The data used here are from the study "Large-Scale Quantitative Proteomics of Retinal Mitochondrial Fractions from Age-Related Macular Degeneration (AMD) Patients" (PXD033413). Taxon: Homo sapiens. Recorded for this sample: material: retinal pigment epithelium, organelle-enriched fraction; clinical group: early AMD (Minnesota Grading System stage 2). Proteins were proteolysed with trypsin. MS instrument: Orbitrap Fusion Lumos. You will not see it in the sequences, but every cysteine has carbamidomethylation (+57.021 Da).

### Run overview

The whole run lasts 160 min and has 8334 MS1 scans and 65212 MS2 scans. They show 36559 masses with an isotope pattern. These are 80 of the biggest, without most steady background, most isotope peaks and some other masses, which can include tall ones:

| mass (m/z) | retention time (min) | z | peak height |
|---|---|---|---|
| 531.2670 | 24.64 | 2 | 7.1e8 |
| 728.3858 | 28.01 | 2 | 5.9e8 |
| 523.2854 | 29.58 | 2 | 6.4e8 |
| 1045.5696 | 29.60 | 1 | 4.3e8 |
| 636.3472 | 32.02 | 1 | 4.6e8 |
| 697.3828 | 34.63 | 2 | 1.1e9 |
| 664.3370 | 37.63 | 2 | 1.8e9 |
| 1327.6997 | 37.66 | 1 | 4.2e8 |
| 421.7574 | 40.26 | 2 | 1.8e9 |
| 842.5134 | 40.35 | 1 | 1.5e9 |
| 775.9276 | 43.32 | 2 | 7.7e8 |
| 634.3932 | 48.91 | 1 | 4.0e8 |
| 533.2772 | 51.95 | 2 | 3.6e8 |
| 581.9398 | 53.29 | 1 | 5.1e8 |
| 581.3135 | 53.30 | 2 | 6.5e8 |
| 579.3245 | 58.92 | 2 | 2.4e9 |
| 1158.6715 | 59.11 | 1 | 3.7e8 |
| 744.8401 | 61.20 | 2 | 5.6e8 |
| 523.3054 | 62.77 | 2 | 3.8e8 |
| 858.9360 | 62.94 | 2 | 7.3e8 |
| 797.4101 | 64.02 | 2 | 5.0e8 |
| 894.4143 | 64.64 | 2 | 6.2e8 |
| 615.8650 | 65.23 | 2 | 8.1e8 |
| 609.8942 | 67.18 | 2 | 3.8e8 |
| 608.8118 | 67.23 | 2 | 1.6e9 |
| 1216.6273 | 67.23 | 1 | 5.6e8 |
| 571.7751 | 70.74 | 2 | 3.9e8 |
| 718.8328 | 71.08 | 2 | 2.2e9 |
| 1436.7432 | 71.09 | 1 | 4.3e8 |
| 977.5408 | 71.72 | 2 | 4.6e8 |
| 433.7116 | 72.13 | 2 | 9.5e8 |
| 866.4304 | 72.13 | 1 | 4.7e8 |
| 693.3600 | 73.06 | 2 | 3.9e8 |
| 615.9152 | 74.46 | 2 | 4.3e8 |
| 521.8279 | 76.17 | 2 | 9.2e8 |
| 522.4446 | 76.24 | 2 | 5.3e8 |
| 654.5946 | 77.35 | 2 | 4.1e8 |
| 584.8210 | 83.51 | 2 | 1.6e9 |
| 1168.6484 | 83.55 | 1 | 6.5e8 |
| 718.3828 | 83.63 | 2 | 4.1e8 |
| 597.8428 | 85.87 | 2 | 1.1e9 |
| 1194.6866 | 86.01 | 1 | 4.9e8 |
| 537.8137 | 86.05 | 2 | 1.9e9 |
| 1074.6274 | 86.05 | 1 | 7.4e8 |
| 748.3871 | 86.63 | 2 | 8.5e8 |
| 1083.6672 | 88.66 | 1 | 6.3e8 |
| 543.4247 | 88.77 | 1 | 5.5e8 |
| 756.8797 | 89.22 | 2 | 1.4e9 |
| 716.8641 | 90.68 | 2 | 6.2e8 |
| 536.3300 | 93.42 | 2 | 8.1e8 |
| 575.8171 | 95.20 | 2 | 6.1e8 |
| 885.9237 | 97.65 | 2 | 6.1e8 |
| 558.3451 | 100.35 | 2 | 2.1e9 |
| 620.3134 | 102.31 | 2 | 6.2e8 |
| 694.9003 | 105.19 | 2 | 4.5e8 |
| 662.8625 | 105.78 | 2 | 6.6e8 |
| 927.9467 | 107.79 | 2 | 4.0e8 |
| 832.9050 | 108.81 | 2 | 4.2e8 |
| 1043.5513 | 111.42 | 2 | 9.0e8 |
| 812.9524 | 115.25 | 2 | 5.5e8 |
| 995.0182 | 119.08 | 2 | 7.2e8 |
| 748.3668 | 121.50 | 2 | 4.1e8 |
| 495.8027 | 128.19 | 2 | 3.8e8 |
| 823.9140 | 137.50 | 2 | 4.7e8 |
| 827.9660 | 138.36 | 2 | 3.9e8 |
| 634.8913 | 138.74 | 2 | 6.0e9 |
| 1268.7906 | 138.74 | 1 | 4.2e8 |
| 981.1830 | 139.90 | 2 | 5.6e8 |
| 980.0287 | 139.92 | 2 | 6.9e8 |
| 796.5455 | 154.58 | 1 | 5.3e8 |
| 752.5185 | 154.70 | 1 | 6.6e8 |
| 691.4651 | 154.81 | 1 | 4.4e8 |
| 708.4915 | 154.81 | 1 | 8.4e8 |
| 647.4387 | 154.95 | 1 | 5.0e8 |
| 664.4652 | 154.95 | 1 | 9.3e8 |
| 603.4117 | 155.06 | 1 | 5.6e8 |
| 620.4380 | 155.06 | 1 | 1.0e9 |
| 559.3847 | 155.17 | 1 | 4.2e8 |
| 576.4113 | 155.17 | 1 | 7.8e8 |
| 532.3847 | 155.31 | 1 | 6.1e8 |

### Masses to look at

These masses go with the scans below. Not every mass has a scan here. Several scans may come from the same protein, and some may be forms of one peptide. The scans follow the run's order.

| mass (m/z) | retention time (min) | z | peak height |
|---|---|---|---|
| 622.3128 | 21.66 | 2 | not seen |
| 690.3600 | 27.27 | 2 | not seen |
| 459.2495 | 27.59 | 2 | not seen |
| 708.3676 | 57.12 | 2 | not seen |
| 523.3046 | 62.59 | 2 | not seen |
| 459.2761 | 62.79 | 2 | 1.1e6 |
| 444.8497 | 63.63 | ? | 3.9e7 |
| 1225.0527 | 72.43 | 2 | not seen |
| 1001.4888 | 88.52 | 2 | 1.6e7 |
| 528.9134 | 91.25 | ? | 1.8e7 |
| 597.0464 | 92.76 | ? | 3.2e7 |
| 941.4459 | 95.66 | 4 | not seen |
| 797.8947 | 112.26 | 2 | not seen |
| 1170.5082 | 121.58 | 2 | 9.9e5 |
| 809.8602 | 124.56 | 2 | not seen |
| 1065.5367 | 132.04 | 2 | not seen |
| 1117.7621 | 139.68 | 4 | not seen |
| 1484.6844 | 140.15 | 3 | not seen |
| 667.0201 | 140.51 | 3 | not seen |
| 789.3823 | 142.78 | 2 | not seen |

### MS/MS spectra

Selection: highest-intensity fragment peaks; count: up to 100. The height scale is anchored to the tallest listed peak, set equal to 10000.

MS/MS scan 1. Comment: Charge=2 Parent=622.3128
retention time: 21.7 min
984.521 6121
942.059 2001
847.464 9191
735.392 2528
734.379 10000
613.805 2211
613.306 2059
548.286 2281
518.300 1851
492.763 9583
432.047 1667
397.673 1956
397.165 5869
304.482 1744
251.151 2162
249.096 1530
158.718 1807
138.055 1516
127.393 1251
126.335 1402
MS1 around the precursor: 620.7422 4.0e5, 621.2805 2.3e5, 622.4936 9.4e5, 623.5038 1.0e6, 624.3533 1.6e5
Assignment: MQHLSEGTKGR
Estimated probability: 0.90
Ion assignments: 251.151 [int(HL)], 397.165 [b3], 492.763 [y9++], 518.300 [y5], 548.286 [y10-NH3++], 613.306 [prec-H2O++], 613.805 [prec-NH3++], 734.379 [y7], 847.464 [y8], 984.521 [y9]

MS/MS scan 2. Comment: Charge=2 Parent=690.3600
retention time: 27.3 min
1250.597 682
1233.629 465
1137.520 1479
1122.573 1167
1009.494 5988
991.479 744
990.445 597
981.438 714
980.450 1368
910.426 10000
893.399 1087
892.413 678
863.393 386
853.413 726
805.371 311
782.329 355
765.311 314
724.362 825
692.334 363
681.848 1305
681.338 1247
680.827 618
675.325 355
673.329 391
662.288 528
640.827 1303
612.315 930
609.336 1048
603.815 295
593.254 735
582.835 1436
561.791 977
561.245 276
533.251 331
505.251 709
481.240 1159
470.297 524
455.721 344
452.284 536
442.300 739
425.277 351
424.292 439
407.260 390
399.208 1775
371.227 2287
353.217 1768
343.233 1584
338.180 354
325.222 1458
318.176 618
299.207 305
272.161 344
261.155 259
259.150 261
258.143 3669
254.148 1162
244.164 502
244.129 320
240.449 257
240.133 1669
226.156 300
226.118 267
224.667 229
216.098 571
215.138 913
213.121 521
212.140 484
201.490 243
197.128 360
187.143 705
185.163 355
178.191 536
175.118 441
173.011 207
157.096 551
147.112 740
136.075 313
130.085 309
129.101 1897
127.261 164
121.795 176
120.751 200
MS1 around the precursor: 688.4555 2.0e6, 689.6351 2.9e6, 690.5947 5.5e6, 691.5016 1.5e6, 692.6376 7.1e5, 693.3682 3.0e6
Assignment: VGTLVGEDKYGNK
Estimated probability: 0.99
Ion assignments: 129.101 [a2], 130.085 [y1-NH3], 136.075 [imm. Y], 147.112 [y1], 157.096 [b2], 187.143 [int(TL-CO)], 197.128 [int(TL-H2O)], 215.138 [int(TL)], 240.133 [b3-H2O], 244.129 [y2-NH3], 254.148 [int(GTL-H2O)], 258.143 [b3], 261.155 [y2], 272.161 [int(GTL)], 318.176 [y3], 343.233 [a4], 353.217 [b4-H2O], 371.227 [b4], 442.300 [a5], 452.284 [b5-H2O], 455.721 [y8++], 470.297 [b5], 481.240 [y4], 505.251 [y9++], 561.791 [y10++], 609.336 [y5], 612.315 [y11++], 640.827 [y12++], 681.848 [prec-NH3++], 724.362 [y6], 853.413 [y7], 892.413 [y8-H2O], 893.399 [y8-NH3], 910.426 [y8], 991.479 [y9-H2O], 1009.494 [y9], 1122.573 [y10]

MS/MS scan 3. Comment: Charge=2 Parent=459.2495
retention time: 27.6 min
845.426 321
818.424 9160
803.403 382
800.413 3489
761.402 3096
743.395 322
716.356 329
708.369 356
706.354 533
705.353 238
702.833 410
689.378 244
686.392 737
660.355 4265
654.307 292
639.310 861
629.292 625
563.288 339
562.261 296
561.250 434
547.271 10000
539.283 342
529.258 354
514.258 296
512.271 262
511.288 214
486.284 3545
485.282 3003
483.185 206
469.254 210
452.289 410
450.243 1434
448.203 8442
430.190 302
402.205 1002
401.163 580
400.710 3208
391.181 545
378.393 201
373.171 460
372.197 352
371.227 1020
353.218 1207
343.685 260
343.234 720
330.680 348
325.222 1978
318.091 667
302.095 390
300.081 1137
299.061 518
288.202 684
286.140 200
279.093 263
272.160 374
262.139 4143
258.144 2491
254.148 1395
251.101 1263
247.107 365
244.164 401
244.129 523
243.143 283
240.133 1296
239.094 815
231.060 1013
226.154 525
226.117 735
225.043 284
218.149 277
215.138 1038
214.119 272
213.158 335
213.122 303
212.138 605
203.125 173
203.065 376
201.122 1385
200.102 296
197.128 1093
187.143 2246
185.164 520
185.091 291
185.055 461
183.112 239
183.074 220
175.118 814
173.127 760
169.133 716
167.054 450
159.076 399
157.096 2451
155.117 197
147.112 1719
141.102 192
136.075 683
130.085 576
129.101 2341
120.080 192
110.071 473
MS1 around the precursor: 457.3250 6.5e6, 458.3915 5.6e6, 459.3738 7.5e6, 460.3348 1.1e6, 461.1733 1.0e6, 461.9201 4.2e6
Against scan 2, the neutral mass is about 462.22 Da lighter. The peaks in common include scan 2's b2, b3, b4 and y1. Moved by the same mass, divided by the ion's charge: that scan's y6 to 262.139 (y2 here), y8 to 448.203 (y4 here), y9 to 547.271 (y5 here), y10 to 660.355 (y6 here), y10++ to 330.680 (y6++ here).
Assignment: VGTLVGEDK
Estimated probability: 0.99
Ion assignments: 129.101 [a2], 130.085 [y1-NH3], 147.112 [y1], 157.096 [b2], 159.076 [int(GT)], 185.164 [int(LV-CO)], 187.143 [int(TL-CO)], 197.128 [int(TL-H2O)], 213.158 [int(LV)], 215.138 [int(TL)], 240.133 [b3-H2O], 244.129 [y2-H2O], 254.148 [int(GTL-H2O)], 258.144 [b3], 262.139 [y2], 272.160 [int(GTL)], 286.140 [int(VGE)], 302.095 [int(GED)], 330.680 [y6++], 343.234 [a4], 353.218 [b4-H2O], 371.227 [b4], 372.197 [y7-H2O++], 373.171 [y3-H2O], 391.181 [y3], 400.710 [y8-H2O++], 401.163 [int(VGED)], 430.190 [y4-H2O], 448.203 [y4], 450.243 [prec-H2O++], 452.289 [b5-H2O], 529.258 [y5-H2O], 547.271 [y5], 660.355 [y6], 743.395 [y7-H2O], 761.402 [y7], 800.413 [y8-H2O], 818.424 [y8]

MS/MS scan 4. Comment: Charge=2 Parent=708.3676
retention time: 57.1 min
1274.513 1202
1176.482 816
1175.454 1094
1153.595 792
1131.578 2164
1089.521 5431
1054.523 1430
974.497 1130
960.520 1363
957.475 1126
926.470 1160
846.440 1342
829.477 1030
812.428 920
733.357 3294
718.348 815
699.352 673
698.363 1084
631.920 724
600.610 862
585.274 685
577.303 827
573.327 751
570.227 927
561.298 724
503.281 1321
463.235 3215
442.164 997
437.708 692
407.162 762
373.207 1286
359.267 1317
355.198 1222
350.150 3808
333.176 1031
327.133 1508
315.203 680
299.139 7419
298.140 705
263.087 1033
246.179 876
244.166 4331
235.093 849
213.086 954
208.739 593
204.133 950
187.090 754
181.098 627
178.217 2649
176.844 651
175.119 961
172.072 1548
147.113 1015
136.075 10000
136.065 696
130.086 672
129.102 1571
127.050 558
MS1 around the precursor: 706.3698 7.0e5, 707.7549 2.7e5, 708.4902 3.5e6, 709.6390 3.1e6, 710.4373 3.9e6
Assignment: GNIGNMQVVAVEGK
Estimated probability: 0.90
Ion assignments: 129.102 [y1-H2O], 130.086 [y1-NH3], 147.113 [y1], 172.072 [b2], 204.133 [y2], 333.176 [y3], 503.281 [y5], 570.227 [b6-NH3], 829.477 [y8], 960.520 [y9], 1131.578 [y11]

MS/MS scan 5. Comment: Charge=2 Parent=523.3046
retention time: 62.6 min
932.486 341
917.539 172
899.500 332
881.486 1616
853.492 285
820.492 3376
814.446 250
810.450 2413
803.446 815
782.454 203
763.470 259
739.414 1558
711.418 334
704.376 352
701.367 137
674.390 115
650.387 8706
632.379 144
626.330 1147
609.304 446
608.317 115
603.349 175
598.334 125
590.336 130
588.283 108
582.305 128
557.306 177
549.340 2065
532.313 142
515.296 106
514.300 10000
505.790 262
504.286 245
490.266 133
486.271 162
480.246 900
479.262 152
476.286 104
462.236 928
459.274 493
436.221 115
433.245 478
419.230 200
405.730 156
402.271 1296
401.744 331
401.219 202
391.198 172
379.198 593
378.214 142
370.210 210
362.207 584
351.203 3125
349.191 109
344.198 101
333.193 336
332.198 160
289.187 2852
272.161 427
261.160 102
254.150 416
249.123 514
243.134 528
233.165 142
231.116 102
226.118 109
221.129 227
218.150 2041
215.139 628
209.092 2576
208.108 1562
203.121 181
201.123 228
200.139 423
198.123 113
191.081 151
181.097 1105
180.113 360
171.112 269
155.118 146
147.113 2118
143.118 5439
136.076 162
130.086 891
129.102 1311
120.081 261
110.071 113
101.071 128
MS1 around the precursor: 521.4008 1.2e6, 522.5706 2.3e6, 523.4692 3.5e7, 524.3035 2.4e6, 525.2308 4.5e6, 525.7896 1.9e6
Assignment: QPGITFIAAK
Estimated probability: 0.99
Ion assignments: 101.071 [a1], 120.081 [imm. F], 129.102 [y1-H2O], 130.086 [y1-NH3], 143.118 [int(GI-CO)], 147.113 [y1], 171.112 [int(GI)], 198.123 [a2], 200.139 [y2-H2O], 201.123 [y2-NH3], 208.108 [b2-H2O], 209.092 [b2-NH3], 215.139 [int(IT)], 218.150 [y2], 221.129 [int(TF-CO)], 226.118 [b2], 233.165 [int(FI-CO)], 249.123 [int(TF)], 261.160 [int(FI)], 272.161 [y3-NH3], 289.187 [y3], 332.198 [int(FIA)], 344.198 [int(ITF-H2O)], 362.207 [int(ITF)], 378.214 [b4-H2O], 379.198 [b4-NH3], 401.744 [y8-H2O++], 402.271 [y4], 419.230 [int(GITF)], 433.245 [int(TFIA)], 459.274 [y9++], 479.262 [b5-H2O], 480.246 [b5-NH3], 514.300 [prec-H2O++], 532.313 [y5-NH3], 549.340 [y5], 626.330 [b6-H2O], 632.379 [y6-H2O], 650.387 [y6], 739.414 [b7-H2O], 763.470 [y7], 810.450 [b8-H2O], 820.492 [y8], 881.486 [b9-H2O], 899.500 [b9], 917.539 [y9]

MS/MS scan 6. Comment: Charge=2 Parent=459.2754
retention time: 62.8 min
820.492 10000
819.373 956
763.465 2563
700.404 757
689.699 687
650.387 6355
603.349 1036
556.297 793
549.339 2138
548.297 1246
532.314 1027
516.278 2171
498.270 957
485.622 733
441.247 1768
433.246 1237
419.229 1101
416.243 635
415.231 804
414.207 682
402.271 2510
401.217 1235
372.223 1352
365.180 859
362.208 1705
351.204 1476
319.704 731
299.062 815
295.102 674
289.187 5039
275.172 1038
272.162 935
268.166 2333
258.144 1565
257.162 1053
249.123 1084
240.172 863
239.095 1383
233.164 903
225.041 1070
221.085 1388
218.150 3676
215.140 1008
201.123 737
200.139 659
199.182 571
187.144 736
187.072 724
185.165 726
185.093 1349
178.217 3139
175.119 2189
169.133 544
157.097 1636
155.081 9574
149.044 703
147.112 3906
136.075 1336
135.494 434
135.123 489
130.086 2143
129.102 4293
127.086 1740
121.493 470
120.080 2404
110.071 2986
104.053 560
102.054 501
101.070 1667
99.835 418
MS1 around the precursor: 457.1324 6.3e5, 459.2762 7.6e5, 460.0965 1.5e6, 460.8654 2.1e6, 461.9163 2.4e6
Against scan 5, the neutral mass is about 128.06 Da lighter. The peaks in common include that scan's y1, y2, y3, y4, y5, y6, y7 and y8.
Assignment: PGITFIAAK
Estimated probability: 0.99
Ion assignments: 120.080 [imm. F], 127.086 [a2], 129.102 [y1-H2O], 130.086 [y1-NH3], 147.112 [y1], 155.081 [b2], 187.144 [int(IT-CO)], 200.139 [y2-H2O], 201.123 [y2-NH3], 215.140 [int(IT)], 218.150 [y2], 240.172 [a3], 249.123 [int(TF)], 268.166 [b3], 272.162 [y3-NH3], 275.172 [y5++], 289.187 [y3], 351.204 [b4-H2O], 362.208 [int(ITF)], 402.271 [y4], 419.229 [int(GITF)], 433.246 [int(TFIA)], 498.270 [b5-H2O], 516.278 [b5], 532.314 [y5-NH3], 549.339 [y5], 650.387 [y6], 700.404 [b7], 763.465 [y7], 820.492 [y8]

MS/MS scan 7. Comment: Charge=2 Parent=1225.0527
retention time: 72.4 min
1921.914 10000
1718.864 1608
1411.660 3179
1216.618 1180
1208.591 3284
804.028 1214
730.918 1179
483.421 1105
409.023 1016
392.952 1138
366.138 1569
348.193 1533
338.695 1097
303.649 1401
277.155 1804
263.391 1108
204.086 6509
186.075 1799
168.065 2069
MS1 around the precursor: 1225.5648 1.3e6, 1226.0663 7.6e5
Assignment: IYAYPSN[Glycan:HexNAc2Hex2]ITSETGFR
Estimated probability: 0.90
Ion assignments: 168.065 [oxonium HexNAc-2H2O], 186.075 [oxonium HexNAc-H2O], 204.086 [oxonium HexNAc], 277.155 [b2], 348.193 [b3], 366.138 [oxonium HexHexNAc], 1208.591 [y11], 1718.864 [Y0], 1921.914 [Y1]

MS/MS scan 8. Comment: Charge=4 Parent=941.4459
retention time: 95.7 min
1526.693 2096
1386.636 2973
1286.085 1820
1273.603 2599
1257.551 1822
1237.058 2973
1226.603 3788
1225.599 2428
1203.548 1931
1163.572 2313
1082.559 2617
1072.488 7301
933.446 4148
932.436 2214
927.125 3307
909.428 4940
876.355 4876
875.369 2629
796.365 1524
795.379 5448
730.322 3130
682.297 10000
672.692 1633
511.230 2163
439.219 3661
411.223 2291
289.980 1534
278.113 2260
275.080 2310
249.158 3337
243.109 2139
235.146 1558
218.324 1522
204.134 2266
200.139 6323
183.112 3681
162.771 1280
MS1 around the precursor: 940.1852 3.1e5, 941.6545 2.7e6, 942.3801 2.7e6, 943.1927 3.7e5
Assignment: unknown
Some peaks fit a peptide that may have been co-isolated: QVDLCNYVSVNGATAHPHIENDGTVYNIGNCFGK (4+), giving 204.134 [y2], 511.230 [y4], 682.297 [y6], 730.322 [b6], 795.379 [y7], 909.428 [y8], 1072.488 [y9]

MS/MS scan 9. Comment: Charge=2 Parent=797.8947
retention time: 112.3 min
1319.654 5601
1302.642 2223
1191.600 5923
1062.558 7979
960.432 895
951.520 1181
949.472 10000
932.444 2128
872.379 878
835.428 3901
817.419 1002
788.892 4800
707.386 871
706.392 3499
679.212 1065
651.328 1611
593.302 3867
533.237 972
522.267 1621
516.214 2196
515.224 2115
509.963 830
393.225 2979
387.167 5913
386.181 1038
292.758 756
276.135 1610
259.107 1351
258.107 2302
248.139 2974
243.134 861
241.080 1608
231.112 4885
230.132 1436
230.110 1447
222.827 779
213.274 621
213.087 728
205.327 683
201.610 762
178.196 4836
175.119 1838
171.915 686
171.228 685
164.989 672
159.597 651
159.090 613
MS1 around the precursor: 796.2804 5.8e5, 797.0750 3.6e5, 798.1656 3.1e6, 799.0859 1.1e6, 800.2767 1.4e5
Assignment: QFQELNELAEFAR
Estimated probability: 0.99
Ion assignments: 175.119 [y1], 243.134 [int(EL)], 248.139 [a2], 258.107 [int(QE)], 259.107 [b2-NH3], 276.135 [b2], 386.181 [b3-H2O], 387.167 [b3-NH3], 393.225 [y3], 515.224 [b4-H2O], 516.214 [b4-NH3], 522.267 [y4], 533.237 [b4], 593.302 [y5], 651.328 [y11-H2O++], 706.392 [y6], 788.892 [prec-H2O++], 817.419 [y7-H2O], 835.428 [y7], 872.379 [b7-NH3], 932.444 [y8-NH3], 949.472 [y8], 1062.558 [y9], 1191.600 [y10], 1302.642 [y11-NH3], 1319.654 [y11]

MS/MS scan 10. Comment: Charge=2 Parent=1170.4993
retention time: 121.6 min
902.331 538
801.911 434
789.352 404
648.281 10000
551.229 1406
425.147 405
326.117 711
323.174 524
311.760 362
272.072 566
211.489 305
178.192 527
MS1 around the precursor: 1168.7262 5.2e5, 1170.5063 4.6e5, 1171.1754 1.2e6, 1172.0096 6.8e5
Assignment: NYM[Oxidation]DAQYYGEIGIGTPPQCF
Estimated probability: 0.90
Ion assignments: 323.174 [int(PPQ)], 326.117 [y2], 425.147 [b3], 551.229 [y4], 648.281 [y5], 902.331 [b7]

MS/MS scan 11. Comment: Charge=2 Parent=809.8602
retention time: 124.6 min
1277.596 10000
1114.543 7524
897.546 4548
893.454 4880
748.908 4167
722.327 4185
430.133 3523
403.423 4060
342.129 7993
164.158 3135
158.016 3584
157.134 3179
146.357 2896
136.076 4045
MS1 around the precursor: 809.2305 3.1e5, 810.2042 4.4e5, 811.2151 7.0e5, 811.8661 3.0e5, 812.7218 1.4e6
Assignment: DPEYGEWFGYLSR
Estimated probability: 0.60
Ion assignments: 136.076 [imm. Y], 342.129 [b3], 1114.543 [y9], 1277.596 [y10]

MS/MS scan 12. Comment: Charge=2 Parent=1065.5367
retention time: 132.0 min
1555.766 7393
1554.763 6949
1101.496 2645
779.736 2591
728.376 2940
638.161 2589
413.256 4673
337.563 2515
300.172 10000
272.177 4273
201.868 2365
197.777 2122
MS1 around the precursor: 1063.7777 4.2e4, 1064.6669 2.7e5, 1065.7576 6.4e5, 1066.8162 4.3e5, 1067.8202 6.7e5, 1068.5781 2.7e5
Assignment: WLLYPMQVELEGGQGPGQK
Estimated probability: 0.60
Ion assignments: 272.177 [a2], 300.172 [b2], 413.256 [b3], 728.376 [y8], 1554.763 [y15], 1555.766 [y15 isotope]

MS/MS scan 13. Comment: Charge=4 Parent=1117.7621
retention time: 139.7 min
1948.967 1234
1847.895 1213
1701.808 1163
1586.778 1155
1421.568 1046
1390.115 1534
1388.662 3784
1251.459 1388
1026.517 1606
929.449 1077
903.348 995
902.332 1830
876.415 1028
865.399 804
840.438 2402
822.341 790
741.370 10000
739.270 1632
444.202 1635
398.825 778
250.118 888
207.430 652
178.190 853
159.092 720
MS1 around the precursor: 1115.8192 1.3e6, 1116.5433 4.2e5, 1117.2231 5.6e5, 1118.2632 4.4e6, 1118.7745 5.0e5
Assignment: NYM[Oxidation]DAQYYGEIGIGTPPQCFTVVFDTGSSNLWVPSIHCK
Estimated probability: 0.90
Ion assignments: 159.092 [imm. W], 250.118 [a2], 444.202 [y3], 739.270 [b6], 741.370 [y6], 840.438 [y7], 902.332 [b7], 1026.517 [y8], 1251.459 [b10], 1388.662 [y24++], 1421.568 [b12]

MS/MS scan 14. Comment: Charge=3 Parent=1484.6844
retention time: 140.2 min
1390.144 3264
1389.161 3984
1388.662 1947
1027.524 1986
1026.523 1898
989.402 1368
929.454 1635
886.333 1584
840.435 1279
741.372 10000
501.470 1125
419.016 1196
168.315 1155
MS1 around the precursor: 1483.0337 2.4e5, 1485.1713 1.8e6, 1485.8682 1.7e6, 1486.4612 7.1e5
Against scan 13, this peptide measures about 15.99 Da lighter. Shared peaks include scan 13's y6, y7, y8 and y24++. Moved by the same mass: that scan's b7 to 886.333.
Assignment: NYMDAQYYGEIGIGTPPQCFTVVFDTGSSNLWVPSIHCK
Estimated probability: 0.60
Ion assignments: 741.372 [y6], 840.435 [y7], 886.333 [b7], 1026.523 [y8], 1027.524 [y8 isotope], 1388.662 [y24++], 1389.161 [y24++ isotope]

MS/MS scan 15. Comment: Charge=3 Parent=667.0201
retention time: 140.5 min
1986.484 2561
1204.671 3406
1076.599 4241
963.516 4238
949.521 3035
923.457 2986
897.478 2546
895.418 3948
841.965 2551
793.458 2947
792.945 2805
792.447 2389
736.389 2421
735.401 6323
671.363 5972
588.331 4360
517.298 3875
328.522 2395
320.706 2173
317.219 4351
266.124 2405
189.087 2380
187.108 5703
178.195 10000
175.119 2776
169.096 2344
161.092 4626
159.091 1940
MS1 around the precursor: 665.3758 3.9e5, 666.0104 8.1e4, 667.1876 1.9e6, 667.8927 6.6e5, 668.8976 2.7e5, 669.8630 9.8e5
Assignment: TSQDLIHQLEVFAAEGLK
Estimated probability: 0.99
Ion assignments: 161.092 [a2], 189.087 [b2], 266.124 [int(HQ)], 317.219 [y3], 517.298 [y5], 588.331 [y6], 671.363 [y12++], 735.401 [y7], 841.965 [y15++], 897.478 [y16-NH3++], 923.457 [b8], 963.516 [y9], 1076.599 [y10], 1204.671 [y11]

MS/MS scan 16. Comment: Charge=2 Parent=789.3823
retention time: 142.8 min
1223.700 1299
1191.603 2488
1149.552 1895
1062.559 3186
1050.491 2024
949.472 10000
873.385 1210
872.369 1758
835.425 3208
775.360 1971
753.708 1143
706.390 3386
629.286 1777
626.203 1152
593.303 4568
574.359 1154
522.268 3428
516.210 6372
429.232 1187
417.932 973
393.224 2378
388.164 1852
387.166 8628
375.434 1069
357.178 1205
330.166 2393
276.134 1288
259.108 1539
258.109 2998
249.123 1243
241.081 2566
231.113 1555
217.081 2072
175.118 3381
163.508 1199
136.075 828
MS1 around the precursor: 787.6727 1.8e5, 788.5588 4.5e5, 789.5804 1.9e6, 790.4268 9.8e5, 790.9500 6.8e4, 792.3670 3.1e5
Compared with scan 9, this peptide measures about 17.02 Da lighter. Recurring here: that scan's y3, y4, y5, y6, y7, y8, y9 and y10. Moved by the same mass: that scan's b2 to 259.108, b4 to 516.210.
Assignment: [Gln->pyro-Glu]-QFQELNELAEFAR
Estimated probability: 0.99
Ion assignments: 175.118 [y1], 231.113 [a2], 258.109 [int(QE)], 259.108 [b2], 276.134 [int(FQ)], 357.178 [int(ELN)], 387.166 [b3], 393.224 [y3], 516.210 [b4], 522.268 [y4], 593.303 [y5], 629.286 [b5], 706.390 [y6], 835.425 [y7], 872.369 [b7], 949.472 [y8], 1062.559 [y9], 1191.603 [y10]

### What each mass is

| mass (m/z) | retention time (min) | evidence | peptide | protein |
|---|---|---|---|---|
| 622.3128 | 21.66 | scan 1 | MQHLSEGTKGR | ACBD5 |
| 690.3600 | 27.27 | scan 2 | VGTLVGEDKYGNK | NDUFA12 |
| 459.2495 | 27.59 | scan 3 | VGTLVGEDK | NDUFA12 |
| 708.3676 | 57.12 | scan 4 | GNIGNMQVVAVEGK | ACBD5 |
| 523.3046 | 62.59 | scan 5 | QPGITFIAAK | CTSD |
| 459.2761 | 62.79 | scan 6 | PGITFIAAK | CTSD |
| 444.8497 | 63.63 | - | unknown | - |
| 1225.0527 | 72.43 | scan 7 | IYAYPSN[Glycan:HexNAc2Hex2]ITSETGFR | TMEM192 |
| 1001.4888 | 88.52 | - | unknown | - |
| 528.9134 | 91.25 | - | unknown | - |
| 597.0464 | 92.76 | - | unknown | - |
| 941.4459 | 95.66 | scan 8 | unknown | - |
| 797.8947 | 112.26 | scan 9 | QFQELNELAEFAR | ORAI1 |
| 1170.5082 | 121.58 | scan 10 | NYM[Oxidation]DAQYYGEIGIGTPPQCF | CTSD |
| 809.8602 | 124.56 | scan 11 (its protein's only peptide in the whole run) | DPEYGEWFGYLSR (uncertain) | RENBP, if the peptide is right (rests on one peptide) |
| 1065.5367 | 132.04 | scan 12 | WLLYPMQVELEGGQGPGQK (uncertain) | ITGA7, if the peptide is right |
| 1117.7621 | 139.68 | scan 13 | NYM[Oxidation]DAQYYGEIGIGTPPQCFTVVFDTGSSNLWVPSIHCK | CTSD |
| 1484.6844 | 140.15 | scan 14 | NYMDAQYYGEIGIGTPPQCFTVVFDTGSSNLWVPSIHCK (uncertain) | CTSD, if the peptide is right |
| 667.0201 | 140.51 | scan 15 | TSQDLIHQLEVFAAEGLK | CTNNAL1 |
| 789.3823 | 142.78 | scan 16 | [Gln->pyro-Glu]-QFQELNELAEFAR | ORAI1 |

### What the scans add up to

- Scans 1 and 4: 2 peptides of Acyl-CoA-binding domain-containing protein 5 (ACBD5, Q5T8D3). These scans cover residues 361-374 and 414-424 of its 534 residues.
- Scans 2 and 3: 2 peptides of NADH dehydrogenase [ubiquinone] 1 alpha subcomplex subunit 12 (NDUFA12, Q9UI09). These scans cover residues 35-47 of its 145 residues.
- Scans 5, 6, 10 and 13: 4 peptides of Cathepsin D (CTSD, P07339). These scans cover residues 73-111 and 185-194 of its 412 residues. Scan 14 may belong here too.